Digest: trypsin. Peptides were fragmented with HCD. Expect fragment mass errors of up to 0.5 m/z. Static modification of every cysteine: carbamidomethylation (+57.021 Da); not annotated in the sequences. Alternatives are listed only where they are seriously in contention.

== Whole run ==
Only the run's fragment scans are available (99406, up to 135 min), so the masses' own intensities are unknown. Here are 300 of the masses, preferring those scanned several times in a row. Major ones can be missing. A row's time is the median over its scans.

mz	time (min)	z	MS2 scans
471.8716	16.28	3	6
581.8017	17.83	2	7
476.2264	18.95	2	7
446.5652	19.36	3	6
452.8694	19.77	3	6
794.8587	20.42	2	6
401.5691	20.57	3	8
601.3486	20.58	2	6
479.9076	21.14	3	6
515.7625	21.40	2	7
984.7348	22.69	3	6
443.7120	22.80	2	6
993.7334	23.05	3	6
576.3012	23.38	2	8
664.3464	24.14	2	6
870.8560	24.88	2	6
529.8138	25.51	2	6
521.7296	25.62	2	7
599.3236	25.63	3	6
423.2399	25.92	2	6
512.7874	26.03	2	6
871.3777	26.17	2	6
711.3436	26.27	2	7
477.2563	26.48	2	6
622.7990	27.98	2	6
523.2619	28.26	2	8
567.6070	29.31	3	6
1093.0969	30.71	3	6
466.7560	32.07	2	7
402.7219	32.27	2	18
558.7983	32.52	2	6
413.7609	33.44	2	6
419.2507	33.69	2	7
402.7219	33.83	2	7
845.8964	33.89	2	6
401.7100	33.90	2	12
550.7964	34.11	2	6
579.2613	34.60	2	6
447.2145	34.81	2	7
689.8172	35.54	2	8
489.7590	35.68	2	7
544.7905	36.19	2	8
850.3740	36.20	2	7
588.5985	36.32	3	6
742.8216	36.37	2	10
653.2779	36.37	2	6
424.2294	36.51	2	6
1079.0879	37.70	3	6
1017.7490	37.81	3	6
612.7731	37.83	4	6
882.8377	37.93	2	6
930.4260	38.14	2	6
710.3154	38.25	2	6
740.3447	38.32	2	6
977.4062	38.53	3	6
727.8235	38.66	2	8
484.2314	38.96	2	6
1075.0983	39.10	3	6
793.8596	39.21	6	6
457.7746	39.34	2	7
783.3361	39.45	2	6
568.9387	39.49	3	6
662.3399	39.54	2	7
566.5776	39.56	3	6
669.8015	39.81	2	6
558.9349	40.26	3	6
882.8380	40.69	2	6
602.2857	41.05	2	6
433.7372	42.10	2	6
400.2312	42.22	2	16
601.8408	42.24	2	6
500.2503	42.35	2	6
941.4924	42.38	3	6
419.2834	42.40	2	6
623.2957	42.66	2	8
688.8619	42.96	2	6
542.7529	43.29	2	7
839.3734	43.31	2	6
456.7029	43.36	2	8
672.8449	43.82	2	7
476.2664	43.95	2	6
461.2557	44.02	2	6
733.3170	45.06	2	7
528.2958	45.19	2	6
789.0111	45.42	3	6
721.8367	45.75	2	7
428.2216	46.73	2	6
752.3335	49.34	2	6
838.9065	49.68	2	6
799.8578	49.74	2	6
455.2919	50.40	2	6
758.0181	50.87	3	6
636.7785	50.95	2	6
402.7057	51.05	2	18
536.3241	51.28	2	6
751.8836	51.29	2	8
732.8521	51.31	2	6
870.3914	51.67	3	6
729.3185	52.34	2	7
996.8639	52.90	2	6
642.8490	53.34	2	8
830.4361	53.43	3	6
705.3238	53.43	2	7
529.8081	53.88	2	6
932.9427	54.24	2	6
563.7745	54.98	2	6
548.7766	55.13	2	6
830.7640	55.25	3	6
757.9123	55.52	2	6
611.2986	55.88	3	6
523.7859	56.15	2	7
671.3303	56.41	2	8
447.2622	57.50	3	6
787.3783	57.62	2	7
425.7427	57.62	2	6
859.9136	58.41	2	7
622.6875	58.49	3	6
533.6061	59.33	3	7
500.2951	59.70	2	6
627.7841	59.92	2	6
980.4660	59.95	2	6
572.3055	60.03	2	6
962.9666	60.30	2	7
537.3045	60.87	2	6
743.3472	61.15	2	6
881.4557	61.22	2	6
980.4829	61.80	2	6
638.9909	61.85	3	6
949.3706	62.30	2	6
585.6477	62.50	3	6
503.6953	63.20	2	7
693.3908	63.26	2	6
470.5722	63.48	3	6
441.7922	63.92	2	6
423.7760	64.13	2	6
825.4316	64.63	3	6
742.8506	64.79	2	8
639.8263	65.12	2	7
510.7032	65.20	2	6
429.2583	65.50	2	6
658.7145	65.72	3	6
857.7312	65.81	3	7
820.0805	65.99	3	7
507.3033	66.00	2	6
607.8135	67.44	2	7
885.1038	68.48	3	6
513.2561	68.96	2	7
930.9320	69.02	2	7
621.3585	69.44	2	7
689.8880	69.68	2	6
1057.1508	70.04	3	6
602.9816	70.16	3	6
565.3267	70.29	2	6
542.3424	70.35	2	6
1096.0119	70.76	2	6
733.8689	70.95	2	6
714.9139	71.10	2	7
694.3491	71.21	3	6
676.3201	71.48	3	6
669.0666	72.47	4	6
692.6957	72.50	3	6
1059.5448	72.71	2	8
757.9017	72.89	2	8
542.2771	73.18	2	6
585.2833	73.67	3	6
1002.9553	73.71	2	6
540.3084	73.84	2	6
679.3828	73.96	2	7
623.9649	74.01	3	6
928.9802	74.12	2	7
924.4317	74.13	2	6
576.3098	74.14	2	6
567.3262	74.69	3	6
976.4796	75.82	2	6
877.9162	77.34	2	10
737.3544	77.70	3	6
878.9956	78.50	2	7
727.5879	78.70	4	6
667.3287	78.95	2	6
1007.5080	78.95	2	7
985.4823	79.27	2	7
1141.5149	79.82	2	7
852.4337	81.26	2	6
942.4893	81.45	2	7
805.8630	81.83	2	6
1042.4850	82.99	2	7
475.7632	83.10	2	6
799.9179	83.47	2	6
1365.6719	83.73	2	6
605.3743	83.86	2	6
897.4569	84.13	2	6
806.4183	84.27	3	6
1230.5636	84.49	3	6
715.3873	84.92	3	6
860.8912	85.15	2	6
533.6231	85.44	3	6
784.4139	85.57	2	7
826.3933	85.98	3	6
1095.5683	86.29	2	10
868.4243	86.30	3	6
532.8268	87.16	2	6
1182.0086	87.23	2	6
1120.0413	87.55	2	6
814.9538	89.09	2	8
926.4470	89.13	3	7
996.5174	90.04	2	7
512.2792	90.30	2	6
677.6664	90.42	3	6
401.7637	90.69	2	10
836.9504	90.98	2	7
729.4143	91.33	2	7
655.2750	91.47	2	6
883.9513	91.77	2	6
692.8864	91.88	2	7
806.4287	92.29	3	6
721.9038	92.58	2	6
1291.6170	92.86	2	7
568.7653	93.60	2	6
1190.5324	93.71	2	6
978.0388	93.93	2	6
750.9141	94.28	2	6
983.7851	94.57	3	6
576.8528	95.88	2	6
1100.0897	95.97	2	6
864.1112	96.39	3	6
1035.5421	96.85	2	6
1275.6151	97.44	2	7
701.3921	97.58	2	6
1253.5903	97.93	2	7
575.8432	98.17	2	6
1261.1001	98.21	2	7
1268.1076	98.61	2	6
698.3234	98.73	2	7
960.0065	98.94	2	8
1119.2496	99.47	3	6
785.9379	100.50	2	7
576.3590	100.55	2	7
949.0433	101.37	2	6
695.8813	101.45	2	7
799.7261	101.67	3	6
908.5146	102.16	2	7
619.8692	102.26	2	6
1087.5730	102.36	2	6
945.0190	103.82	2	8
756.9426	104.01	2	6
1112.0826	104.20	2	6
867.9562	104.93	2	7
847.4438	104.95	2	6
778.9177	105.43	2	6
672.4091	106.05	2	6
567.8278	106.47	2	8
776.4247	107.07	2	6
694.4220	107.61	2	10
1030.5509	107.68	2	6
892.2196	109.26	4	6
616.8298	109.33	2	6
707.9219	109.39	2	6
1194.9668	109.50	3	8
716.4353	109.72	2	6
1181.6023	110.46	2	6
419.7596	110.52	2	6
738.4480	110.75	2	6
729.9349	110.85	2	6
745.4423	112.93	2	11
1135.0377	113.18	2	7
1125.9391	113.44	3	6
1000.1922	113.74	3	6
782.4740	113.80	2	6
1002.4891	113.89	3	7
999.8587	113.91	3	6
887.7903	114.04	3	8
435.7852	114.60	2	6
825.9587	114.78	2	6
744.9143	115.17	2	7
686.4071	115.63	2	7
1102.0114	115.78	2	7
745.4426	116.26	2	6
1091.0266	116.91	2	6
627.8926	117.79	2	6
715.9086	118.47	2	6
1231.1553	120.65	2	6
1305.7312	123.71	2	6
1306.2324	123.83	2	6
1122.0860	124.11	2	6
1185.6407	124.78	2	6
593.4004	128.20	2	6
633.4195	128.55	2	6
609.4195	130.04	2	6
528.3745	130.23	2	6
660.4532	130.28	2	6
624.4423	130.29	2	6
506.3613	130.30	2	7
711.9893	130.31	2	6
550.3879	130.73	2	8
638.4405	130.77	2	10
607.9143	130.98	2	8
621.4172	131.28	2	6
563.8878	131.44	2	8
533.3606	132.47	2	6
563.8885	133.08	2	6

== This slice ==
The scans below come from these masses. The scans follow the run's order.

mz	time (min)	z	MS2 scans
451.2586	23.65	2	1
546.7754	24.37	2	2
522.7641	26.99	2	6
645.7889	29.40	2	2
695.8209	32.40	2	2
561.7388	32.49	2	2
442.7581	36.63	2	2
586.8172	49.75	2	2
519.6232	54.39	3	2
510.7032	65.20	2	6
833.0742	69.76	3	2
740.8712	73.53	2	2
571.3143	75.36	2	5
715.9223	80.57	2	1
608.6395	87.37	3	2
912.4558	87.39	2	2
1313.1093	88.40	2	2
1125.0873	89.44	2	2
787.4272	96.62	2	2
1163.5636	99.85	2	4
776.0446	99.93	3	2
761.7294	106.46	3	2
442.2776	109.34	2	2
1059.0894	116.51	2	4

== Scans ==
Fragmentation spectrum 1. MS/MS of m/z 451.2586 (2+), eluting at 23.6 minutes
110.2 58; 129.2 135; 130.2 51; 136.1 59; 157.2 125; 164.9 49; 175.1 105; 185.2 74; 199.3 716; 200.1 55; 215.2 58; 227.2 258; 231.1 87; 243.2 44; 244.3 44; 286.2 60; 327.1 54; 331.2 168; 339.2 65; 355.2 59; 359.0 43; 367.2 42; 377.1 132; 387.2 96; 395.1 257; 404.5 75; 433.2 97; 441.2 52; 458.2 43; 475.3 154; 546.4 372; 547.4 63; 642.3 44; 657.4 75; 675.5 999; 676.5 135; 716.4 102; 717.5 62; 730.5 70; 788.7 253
Sequence: IIEAATQR
Estimated probability: 99%
Explained peaks:
157.2  y1-18
175.1  y1
199.3  a2
227.2  b2
286.2  y2-17
387.2  y3-17
458.2  y4-17
475.3  y4
546.4  y5
547.4  y5+i
657.4  y6-18
675.5  y6
676.5  y6+i

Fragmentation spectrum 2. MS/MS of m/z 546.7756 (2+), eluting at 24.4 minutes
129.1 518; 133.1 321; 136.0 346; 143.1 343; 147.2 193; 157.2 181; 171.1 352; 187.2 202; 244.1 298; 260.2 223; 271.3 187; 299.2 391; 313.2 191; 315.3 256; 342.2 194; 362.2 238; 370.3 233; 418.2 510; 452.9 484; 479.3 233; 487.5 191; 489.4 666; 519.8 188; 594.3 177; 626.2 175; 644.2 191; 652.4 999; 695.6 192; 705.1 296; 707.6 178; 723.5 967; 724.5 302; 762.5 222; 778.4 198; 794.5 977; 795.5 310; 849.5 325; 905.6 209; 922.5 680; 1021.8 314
Sequence: AVQAAYAGGER
Estimated probability: 99%
Explained peaks:
136.0  imm(Y)
143.1  a2
157.2  y1-18
171.1  b2
271.3  a3
299.2  b3
342.2  a4
362.2  y7^2
370.3  b4
418.2  y4
489.4  y5
652.4  y6
723.5  y7
724.5  y7+i
794.5  y8
795.5  y8+i
922.5  y9
1021.8  y10

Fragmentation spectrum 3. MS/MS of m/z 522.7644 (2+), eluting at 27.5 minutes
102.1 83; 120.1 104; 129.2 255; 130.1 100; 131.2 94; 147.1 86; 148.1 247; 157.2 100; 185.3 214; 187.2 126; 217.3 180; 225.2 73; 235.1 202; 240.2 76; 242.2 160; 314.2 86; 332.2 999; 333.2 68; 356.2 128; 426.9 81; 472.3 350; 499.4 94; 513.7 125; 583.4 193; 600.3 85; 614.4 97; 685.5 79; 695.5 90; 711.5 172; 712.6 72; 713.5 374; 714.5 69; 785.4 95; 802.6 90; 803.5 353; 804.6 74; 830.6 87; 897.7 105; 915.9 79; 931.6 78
Sequence: no peptide assigned

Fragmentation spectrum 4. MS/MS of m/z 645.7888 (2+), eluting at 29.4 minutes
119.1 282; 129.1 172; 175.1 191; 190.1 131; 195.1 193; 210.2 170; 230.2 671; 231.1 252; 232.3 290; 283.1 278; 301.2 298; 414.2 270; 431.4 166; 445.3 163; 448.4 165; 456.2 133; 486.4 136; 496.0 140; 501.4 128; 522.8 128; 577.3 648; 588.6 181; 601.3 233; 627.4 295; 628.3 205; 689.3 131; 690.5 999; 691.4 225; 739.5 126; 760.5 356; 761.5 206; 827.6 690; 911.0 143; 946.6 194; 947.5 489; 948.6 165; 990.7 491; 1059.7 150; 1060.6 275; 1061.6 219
Sequence: DGQYHLESEGR
Estimated probability: 99%
Explained peaks:
175.1  y1
232.3  y2
283.1  b3-18
301.2  b3
431.4  y4-17
448.4  y4
496.0  y8^2
577.3  y5
588.6  y10^2
601.3  b5
690.5  y6
691.4  y6+i
827.6  y7
990.7  y8
1059.7  b9

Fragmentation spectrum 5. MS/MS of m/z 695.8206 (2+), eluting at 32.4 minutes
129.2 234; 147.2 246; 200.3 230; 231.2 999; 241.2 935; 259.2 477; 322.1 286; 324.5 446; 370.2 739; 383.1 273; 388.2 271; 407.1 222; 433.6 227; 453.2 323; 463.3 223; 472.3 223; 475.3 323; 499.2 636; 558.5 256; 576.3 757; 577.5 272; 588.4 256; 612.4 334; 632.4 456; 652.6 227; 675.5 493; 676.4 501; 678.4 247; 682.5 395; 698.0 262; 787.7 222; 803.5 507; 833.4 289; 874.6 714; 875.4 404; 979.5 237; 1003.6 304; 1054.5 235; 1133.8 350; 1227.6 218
Sequence: EEEEAQVTDNVK
Estimated probability: 99%
Explained peaks:
129.2  y1-18
147.2  y1
231.2  a2
241.2  b2-18
259.2  b2
370.2  b3-18
388.2  b3
475.3  y4
576.3  y5
577.5  y5+i
588.4  b5
675.5  y6
803.5  y7
874.6  y8
875.4  y8+i
1003.6  y9
1227.6  b11-17

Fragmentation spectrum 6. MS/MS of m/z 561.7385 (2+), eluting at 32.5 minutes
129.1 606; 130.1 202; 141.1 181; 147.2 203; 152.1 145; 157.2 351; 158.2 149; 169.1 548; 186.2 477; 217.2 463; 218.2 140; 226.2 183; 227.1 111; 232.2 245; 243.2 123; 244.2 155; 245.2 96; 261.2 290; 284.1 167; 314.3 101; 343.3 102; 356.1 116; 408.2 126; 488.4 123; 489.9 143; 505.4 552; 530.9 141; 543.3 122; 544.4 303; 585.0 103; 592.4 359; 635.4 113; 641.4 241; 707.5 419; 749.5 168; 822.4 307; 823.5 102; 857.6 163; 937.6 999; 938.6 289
Sequence: GQDDDSPFNK
Estimated probability: 99%
Explained peaks:
129.1  y1-18
147.2  y1
169.1  b2-17
186.2  b2
243.2  y2-18
244.2  y2-17
261.2  y2
284.1  b3-17
408.2  y3
488.4  y4-17
505.4  y4
592.4  y5
707.5  y6
822.4  y7
823.5  y7+i
937.6  y8
938.6  y8+i

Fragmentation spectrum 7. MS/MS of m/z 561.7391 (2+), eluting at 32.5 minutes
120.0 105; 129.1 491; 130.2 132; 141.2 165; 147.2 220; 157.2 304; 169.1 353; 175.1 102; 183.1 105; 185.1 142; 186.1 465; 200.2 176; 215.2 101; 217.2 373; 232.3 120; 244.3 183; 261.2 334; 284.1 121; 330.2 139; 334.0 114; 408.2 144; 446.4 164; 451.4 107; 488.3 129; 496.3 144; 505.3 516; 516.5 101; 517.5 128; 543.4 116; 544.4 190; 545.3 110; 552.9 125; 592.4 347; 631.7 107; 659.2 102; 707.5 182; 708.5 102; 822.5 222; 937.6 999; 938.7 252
Same precursor as scan 6 and at about the same time. Shared peaks include that scan's y1, y2, y3, y4, y5, y6, y7 and y8.
Sequence: GQDDDSPFNK
Estimated probability: 99%
Explained peaks:
120.0  imm(F)
129.1  y1-18
147.2  y1
169.1  b2-17
186.1  b2
261.2  y2
284.1  b3-17
408.2  y3
488.3  y4-17
505.3  y4
552.9  precursor-18^2
592.4  y5
707.5  y6
708.5  y6+i
822.5  y7
937.6  y8
938.7  y8+i

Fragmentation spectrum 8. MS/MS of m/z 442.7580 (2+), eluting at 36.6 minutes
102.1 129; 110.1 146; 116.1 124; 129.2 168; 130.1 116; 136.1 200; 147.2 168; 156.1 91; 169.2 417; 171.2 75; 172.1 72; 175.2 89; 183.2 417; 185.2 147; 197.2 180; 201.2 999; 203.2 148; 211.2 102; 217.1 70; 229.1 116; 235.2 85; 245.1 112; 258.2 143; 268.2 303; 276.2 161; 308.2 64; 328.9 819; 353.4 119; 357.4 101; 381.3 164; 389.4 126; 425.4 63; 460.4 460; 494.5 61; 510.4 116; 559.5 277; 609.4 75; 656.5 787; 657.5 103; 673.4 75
Sequence: EVPVAIEK
Estimated probability: 99%
Explained peaks:
102.1  a1
129.2  y1-18
147.2  y1
201.2  a2
211.2  b2-18
229.1  b2
258.2  y2-18
276.2  y2
308.2  b3-18
328.9  y6^2
389.4  y3
425.4  b4
460.4  y4
559.5  y5
609.4  b6
656.5  y6
657.5  y6+i

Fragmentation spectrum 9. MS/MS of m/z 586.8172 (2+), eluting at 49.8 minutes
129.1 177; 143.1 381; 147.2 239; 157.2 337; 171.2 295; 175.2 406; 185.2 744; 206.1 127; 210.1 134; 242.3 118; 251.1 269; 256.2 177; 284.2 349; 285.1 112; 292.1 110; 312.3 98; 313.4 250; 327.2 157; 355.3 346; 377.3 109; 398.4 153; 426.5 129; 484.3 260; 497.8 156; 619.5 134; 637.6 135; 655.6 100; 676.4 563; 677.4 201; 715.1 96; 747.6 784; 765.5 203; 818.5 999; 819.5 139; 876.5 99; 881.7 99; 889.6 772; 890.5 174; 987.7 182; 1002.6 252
Sequence: AVLAAAGTDLDR
Estimated probability: 99%
Explained peaks:
143.1  a2
157.2  y1-18
171.2  b2
175.2  y1
256.2  a3
284.2  b3
355.3  b4
398.4  a5
426.5  b5
619.5  y5
655.6  b8
676.4  y6
677.4  y6+i
747.6  y7
818.5  y8
819.5  y8+i
889.6  y9
890.5  y9+i
1002.6  y10

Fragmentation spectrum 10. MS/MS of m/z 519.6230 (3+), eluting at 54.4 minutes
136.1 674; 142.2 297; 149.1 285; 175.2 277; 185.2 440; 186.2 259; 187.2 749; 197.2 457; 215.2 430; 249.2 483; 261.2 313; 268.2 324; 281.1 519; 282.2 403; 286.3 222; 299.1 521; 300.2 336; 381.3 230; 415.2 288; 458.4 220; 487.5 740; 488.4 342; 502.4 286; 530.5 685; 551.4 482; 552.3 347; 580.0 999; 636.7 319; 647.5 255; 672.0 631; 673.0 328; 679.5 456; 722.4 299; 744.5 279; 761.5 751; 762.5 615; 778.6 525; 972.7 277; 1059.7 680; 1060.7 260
Sequence: LTALVSGHVQGVGYR
Estimated probability: 99%
Explained peaks:
136.1  imm(Y)
175.2  y1
187.2  a2
215.2  b2
286.3  b3
458.4  y8^2
530.5  y10^2
551.4  y5
580.0  y11^2
636.7  y12^2
672.0  y13^2
679.5  y6
722.4  y14^2
778.6  y7
972.7  y9
1059.7  y10
1060.7  y10+i

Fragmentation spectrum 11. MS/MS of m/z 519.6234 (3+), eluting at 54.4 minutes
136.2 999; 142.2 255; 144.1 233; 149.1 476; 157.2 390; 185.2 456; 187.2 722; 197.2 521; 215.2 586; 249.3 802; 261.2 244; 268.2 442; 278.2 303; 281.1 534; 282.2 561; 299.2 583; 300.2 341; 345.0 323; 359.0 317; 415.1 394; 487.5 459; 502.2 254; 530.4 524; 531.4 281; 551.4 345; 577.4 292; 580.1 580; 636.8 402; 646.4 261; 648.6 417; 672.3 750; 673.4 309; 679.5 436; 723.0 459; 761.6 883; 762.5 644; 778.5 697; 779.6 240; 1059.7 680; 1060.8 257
The same precursor as scan 10 and at about the same time. Shared peaks include scan 10's y5, y6, y7, y10, y10^2, y11^2, y12^2 and y13^2.
Sequence: LTALVSGHVQGVGYR
Estimated probability: 99%
Explained peaks:
136.2  imm(Y)
157.2  y1-18
187.2  a2
215.2  b2
530.4  y10^2
551.4  y5
580.1  y11^2
636.8  y12^2
672.3  y13^2
679.5  y6
778.5  y7
1059.7  y10
1060.8  y10+i

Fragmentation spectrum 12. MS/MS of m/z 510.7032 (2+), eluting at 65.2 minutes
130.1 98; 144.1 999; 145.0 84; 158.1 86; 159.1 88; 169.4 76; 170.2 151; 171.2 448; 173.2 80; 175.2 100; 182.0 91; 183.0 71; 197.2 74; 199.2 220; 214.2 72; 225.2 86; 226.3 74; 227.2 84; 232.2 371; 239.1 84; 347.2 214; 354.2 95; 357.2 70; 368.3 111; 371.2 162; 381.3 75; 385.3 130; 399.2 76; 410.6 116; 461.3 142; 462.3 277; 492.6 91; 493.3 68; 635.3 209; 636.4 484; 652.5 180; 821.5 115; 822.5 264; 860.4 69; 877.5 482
Sequence: no reliable match

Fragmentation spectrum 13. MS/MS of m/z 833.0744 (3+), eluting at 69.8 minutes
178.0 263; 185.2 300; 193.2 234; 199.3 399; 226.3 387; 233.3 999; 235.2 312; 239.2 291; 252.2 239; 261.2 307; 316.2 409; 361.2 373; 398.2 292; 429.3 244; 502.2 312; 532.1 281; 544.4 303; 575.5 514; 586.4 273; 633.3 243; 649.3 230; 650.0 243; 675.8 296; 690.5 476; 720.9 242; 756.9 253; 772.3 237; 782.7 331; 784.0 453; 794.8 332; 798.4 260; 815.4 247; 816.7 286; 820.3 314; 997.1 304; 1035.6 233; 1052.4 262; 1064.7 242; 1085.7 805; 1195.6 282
Sequence: unknown

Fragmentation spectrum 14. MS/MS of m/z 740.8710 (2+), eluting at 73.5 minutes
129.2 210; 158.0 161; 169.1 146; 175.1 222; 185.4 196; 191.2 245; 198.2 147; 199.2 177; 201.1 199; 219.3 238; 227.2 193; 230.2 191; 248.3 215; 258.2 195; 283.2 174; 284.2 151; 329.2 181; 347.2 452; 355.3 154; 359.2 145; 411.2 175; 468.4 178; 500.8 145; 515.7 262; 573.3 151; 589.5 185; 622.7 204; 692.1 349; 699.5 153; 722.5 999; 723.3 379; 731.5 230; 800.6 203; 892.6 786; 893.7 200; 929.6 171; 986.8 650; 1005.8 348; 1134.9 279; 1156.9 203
Sequence: M[+15.9949]AQELGIPTFETK
Estimated probability: 99%
Explained peaks:
129.2  y1-18
191.2  a2
201.1  b2-18
219.3  b2
248.3  y2
329.2  b3-18
347.2  b3
589.5  b5
722.5  y6
723.3  y6+i
892.6  y8
893.7  y8+i
929.6  a9
1005.8  y9
1134.9  y10

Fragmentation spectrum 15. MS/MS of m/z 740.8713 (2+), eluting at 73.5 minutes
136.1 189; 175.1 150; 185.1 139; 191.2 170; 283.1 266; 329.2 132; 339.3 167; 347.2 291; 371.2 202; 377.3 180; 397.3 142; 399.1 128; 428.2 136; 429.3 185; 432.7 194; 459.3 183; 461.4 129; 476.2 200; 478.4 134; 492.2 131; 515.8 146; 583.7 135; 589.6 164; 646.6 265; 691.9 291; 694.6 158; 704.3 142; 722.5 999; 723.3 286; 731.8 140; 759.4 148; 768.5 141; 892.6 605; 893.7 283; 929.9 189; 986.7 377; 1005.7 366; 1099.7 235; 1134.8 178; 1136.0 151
Same precursor as scan 14 and at about the same time. Recurring here: that scan's b3, b5, y6, y8, y9 and y10.
Sequence: M[+15.9949]AQELGIPTFETK
Estimated probability: 99%
Explained peaks:
191.2  a2
329.2  b3-18
347.2  b3
377.3  y3
459.3  b4-17
476.2  b4
589.6  b5
646.6  b6
722.5  y6
723.3  y6+i
731.8  precursor-18^2
759.4  b7
892.6  y8
893.7  y8+i
1005.7  y9
1134.8  y10
1136.0  y10+i

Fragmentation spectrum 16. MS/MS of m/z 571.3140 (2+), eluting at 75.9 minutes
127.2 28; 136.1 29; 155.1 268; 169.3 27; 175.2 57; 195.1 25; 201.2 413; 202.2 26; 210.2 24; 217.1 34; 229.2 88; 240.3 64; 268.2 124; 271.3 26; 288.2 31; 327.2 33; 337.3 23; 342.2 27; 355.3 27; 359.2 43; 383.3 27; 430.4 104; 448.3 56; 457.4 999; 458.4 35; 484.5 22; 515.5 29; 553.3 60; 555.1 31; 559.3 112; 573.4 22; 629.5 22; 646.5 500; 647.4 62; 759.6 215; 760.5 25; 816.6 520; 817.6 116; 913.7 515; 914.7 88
Sequence: DIPGLSEAALR
Estimated probability: 99%
Explained peaks:
175.2  y1
201.2  a2
229.2  b2
288.2  y2
355.3  a4
359.2  y3
383.3  b4
430.4  y4
457.4  y9^2
559.3  y5
629.5  y6-17
646.5  y6
647.4  y6+i
759.6  y7
760.5  y7+i
816.6  y8
817.6  y8+i
913.7  y9
914.7  y9+i

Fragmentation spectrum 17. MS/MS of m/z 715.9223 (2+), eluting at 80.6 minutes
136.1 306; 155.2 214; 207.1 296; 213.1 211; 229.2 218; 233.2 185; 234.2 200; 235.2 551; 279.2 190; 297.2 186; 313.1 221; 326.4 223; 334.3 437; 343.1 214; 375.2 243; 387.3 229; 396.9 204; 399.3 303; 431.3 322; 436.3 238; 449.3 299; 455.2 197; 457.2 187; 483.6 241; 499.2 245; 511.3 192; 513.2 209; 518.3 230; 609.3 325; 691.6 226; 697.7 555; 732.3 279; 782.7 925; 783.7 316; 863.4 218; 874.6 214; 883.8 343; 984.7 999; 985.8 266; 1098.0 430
Sequence: YAVLTTPGALAVVR
Estimated probability: 99%
Explained peaks:
207.1  a2
235.2  b2
334.3  b3
782.7  y8
783.7  y8+i
874.6  b9
883.8  y9
984.7  y10
985.8  y10+i
1098.0  y11

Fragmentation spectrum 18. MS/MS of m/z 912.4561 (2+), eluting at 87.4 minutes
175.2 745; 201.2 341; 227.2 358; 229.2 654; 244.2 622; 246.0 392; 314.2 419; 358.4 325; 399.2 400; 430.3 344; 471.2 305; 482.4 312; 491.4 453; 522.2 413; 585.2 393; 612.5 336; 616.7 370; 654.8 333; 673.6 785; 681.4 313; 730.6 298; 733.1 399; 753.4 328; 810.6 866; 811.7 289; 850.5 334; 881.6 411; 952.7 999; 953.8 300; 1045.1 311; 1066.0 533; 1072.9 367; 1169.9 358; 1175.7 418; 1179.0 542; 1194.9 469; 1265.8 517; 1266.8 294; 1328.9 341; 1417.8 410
Sequence: DLENSAELAAHGWALAR
Estimated probability: 99%
Explained peaks:
175.2  y1
201.2  a2
229.2  b2
246.0  y2
358.4  b3
430.3  y4
616.7  y5
673.6  y6
810.6  y7
811.7  y7+i
881.6  y8
952.7  y9
953.8  y9+i
1066.0  y10
1194.9  y11
1265.8  y12
1266.8  y12+i

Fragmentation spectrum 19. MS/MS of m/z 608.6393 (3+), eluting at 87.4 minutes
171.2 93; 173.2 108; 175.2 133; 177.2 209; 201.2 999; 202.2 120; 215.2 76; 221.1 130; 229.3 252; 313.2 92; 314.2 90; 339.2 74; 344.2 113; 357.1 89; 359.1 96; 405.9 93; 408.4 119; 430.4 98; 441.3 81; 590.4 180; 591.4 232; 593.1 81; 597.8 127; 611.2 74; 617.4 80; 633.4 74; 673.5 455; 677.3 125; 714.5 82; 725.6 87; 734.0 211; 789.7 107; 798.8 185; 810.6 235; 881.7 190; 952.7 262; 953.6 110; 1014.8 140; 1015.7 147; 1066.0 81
Same neutral mass as scan 18, in a different charge state and at about the same time. The peaks in common include that scan's b2, y1, y4, y6, y7, y8 and y9.
Sequence: DLENSAELAAHGWALAR
Estimated probability: 99%
Explained peaks:
175.2  y1
201.2  a2
229.3  b2
405.9  y7^2
430.4  y4
441.3  y8^2
633.4  y12^2
673.5  y6
677.3  y13^2
798.8  y15^2
810.6  y7
881.7  y8
952.7  y9
953.6  y9+i

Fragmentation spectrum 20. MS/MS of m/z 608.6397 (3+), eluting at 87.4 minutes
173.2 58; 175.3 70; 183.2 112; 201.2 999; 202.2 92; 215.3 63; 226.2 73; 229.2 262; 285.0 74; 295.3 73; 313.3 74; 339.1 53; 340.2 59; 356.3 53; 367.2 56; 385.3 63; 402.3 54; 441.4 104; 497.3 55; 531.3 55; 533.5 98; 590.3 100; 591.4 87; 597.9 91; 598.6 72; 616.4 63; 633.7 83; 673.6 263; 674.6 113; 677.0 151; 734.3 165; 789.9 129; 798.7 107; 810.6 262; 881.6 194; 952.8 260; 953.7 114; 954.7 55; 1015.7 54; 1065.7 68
Same neutral mass as scan 18, at another charge and at about the same time. The peaks in common include scan 18's b2, y1, y5, y6, y7, y8 and y10.
Sequence: DLENSAELAAHGWALAR
Estimated probability: 99%
Explained peaks:
175.3  y1
201.2  a2
229.2  b2
356.3  y10^3
441.4  y8^2
531.3  a5
533.5  y10^2
597.9  y11^2
616.4  y5
633.7  y12^2
673.6  y6
674.6  y6+i
677.0  y13^2
734.3  y14^2
798.7  y15^2
810.6  y7
881.6  y8
1065.7  y10

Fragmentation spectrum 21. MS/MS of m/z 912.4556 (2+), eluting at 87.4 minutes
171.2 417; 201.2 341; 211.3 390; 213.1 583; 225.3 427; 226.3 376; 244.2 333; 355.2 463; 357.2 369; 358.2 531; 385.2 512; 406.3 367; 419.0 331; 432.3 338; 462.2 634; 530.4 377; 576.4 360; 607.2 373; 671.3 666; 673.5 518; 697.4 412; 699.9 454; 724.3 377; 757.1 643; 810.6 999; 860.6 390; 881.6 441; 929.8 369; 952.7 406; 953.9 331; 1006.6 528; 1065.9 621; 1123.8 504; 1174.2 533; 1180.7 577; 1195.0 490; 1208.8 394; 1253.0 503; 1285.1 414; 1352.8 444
The same neutral mass as scan 19, at another charge and at about the same time. Recurring here: that scan's y6, y7, y8 and y9.
Sequence: DLENSAELAAHGWALAR
Estimated probability: 99%
Explained peaks:
201.2  a2
211.3  b2-18
358.2  b3
673.5  y6
810.6  y7
881.6  y8
952.7  y9
1065.9  y10
1195.0  y11
1208.8  b12
1352.8  y13

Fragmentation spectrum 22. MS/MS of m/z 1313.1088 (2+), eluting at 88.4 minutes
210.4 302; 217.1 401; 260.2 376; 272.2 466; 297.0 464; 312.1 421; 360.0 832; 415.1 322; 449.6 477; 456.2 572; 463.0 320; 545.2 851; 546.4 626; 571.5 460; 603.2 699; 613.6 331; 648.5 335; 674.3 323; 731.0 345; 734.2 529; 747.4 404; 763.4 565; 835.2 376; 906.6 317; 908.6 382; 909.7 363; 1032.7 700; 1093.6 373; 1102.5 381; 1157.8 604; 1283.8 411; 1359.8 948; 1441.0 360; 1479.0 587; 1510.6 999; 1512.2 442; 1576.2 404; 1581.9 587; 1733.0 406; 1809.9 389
Sequence: GAVPYAYTANLGQPDEEDYDAIPR
Estimated probability: 60%
Alternative assignments: something else (40%)
Explained peaks:
272.2  y2
456.2  y4
571.5  y5
734.2  y6

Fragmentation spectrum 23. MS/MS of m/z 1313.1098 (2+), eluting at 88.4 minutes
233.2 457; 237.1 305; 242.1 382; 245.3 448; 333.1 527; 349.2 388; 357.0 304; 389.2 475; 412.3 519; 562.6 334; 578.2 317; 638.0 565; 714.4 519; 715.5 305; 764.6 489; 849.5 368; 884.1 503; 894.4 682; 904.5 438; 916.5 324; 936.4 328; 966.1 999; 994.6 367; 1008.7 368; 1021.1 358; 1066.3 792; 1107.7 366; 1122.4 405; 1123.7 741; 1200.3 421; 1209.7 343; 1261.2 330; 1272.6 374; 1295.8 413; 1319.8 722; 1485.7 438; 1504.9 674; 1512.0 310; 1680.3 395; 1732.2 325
Sequence: GAVPYAYTANLGQPDEEDYDAIPR
Estimated probability: 65%
Alternative assignments: something else (35%)
Explained peaks:
849.5  y7
894.4  b9
1008.7  b10
1107.7  y9
1319.8  y11
1504.9  y13
1732.2  y15

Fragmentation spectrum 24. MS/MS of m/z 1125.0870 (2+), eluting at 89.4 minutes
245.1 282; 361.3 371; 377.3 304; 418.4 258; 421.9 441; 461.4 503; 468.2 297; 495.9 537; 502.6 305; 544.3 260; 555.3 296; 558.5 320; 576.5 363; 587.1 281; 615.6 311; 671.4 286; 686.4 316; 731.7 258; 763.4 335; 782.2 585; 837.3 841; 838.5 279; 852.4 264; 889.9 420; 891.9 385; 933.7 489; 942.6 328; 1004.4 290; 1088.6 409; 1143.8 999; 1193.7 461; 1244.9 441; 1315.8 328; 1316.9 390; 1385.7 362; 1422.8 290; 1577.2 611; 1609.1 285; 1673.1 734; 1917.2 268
Sequence: VFLTDPM[+15.9949]LATGGSANAAIQNLK selected as M+1
Estimated probability: 90%
Explained peaks:
461.4  b4
502.6  y4
558.5  b5-18
576.5  b5
615.6  y5
686.4  y6
837.3  y17^2
933.7  b8
942.6  y9
1004.4  b9
1143.8  y12
1244.9  y13
1315.8  y14
1673.1  y17

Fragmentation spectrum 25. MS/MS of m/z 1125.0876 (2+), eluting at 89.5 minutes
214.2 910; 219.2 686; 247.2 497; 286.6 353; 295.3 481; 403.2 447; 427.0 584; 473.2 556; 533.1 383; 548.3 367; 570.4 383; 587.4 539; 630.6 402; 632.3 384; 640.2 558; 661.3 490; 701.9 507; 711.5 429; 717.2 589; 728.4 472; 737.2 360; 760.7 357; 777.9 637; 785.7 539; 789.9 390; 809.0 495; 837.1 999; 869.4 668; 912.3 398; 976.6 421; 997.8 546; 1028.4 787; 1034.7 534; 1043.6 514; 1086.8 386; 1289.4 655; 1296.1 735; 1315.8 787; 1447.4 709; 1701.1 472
Sequence: VFLTDPM[+15.9949]LATGGSANAAIQNLK selected as M+1
Estimated probability: 30%
Alternative assignments: something else (70%)
Explained peaks:
219.2  a2
247.2  b2
837.1  y17^2
1086.8  y11
1315.8  y14

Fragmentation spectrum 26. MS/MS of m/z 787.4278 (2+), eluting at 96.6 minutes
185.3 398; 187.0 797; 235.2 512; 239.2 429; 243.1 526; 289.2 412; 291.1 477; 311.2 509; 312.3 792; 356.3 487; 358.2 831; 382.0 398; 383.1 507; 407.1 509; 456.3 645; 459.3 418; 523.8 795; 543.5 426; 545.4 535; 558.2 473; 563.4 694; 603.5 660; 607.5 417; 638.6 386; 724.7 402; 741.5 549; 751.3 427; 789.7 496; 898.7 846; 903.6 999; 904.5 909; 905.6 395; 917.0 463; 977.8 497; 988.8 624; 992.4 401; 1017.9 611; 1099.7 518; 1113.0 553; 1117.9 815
Sequence: LEDVTLGGPVFDLAK
Estimated probability: 90%
Explained peaks:
243.1  b2
358.2  b3
789.7  y7
903.6  y9
1117.9  y11

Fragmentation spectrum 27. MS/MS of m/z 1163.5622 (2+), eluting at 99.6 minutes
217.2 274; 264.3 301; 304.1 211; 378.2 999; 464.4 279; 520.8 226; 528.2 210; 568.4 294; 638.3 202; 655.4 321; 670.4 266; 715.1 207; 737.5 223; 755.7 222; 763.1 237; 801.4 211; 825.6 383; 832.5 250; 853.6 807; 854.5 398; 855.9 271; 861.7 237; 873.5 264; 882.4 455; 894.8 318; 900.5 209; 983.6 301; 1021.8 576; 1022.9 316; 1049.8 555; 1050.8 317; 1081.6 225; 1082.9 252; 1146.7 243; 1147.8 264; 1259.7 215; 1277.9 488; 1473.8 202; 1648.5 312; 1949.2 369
Sequence: RVGEGGVVVPVPSLDDADGEPDF
Estimated probability: 90%
Explained peaks:
378.2  y3
528.2  a6
638.3  b7-17
655.4  b7
737.5  b8-17
825.6  a9
853.6  b9
854.5  b9+i
882.4  b18^2
1049.8  b11
1050.8  b11+i
1146.7  b12
1259.7  y12-18
1277.9  y12
1473.8  y14
1949.2  b20

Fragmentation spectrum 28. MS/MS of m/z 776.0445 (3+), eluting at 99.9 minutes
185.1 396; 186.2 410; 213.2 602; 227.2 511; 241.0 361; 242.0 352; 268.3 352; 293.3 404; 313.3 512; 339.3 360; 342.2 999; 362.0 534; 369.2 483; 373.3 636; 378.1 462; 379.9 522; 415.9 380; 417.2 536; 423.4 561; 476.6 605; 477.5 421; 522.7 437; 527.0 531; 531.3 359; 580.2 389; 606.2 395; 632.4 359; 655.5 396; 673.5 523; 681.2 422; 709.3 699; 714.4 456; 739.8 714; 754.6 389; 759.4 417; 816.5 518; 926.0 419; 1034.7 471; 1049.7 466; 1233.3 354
Sequence: RVGEGGVVVPVPSLDDADGEPDF
Estimated probability: 90%
Explained peaks:
313.3  b3
378.1  y3 or b8^2
655.5  b7
754.6  b8
1049.7  b11

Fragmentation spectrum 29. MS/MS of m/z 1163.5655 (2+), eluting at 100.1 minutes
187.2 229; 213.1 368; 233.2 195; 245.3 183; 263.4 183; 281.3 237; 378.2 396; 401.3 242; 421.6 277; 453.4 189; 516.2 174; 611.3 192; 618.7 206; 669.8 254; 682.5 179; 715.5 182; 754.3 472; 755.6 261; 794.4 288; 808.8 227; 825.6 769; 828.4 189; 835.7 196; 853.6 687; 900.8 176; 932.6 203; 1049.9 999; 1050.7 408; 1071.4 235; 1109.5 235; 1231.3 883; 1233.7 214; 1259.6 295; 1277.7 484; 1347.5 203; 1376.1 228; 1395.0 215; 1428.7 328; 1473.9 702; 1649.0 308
The same precursor as scan 27. Recurring here: that scan's b9, b11, y3, y12 and y14.
Sequence: RVGEGGVVVPVPSLDDADGEPDF
Estimated probability: 90%
Explained peaks:
281.3  y2
378.2  y3
754.3  b8
825.6  a9
835.7  b9-18
853.6  b9
932.6  b10-18
1049.9  b11
1050.7  b11+i
1233.7  b13
1259.6  y12-18
1277.7  y12
1473.9  y14

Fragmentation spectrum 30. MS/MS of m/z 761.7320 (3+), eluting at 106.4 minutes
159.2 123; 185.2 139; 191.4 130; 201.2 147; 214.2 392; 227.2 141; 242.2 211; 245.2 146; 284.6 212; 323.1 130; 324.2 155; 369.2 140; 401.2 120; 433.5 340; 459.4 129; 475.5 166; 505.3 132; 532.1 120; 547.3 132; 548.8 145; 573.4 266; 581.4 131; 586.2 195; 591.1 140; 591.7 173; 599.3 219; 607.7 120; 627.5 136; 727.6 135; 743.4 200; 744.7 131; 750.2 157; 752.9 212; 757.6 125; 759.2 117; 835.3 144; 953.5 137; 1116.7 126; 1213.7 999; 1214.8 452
Sequence: unidentified

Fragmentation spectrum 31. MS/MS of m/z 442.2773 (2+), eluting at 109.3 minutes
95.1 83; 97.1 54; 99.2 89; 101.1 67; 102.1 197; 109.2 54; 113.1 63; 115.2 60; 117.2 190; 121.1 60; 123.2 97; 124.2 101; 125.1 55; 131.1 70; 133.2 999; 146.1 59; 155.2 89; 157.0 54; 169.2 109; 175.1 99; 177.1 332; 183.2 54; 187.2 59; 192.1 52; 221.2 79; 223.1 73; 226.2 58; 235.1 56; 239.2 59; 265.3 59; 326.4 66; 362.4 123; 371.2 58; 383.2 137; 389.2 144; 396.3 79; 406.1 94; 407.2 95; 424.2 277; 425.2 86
Sequence: not identified

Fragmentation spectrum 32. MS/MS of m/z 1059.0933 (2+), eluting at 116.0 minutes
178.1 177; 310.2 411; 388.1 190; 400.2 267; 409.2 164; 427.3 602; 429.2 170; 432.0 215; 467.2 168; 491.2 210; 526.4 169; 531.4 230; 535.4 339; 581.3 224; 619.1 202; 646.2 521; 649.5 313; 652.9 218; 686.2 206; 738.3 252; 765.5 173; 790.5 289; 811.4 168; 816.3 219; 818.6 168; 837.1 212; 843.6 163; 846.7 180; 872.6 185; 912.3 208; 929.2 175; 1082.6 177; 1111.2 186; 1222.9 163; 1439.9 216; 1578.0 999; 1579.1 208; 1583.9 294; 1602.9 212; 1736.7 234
Sequence: LTLVLPTSFNVGLLNM[+15.9949]NVR
Estimated probability: 90%
Explained peaks:
310.2  b3-18
388.1  y3
409.2  b4-18
427.3  b4
535.4  y4
649.5  y5
738.3  b7
837.1  y15-18^2
1578.0  y14
1579.1  y14+i

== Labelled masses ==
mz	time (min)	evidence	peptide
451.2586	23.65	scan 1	IIEAATQR
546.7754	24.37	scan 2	AVQAAYAGGER
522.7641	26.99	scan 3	no label
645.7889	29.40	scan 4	DGQYHLESEGR
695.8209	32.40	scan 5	EEEEAQVTDNVK
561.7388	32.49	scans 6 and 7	GQDDDSPFNK
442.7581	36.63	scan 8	EVPVAIEK
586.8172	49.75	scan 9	AVLAAAGTDLDR
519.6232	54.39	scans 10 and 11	LTALVSGHVQGVGYR
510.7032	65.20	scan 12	no label
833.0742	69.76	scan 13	no label
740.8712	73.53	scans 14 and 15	M[+15.9949]AQELGIPTFETK
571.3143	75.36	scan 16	DIPGLSEAALR
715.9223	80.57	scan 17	YAVLTTPGALAVVR
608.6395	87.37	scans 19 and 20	DLENSAELAAHGWALAR
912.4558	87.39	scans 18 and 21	DLENSAELAAHGWALAR
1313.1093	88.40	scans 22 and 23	GAVPYAYTANLGQPDEEDYDAIPR (uncertain)
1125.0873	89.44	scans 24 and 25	VFLTDPM[+15.9949]LATGGSANAAIQNLK selected as M+1
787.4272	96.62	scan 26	LEDVTLGGPVFDLAK
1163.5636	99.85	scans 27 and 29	RVGEGGVVVPVPSLDDADGEPDF
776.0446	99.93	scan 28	RVGEGGVVVPVPSLDDADGEPDF
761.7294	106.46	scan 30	no label
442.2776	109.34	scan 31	no label
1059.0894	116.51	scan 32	LTLVLPTSFNVGLLNM[+15.9949]NVR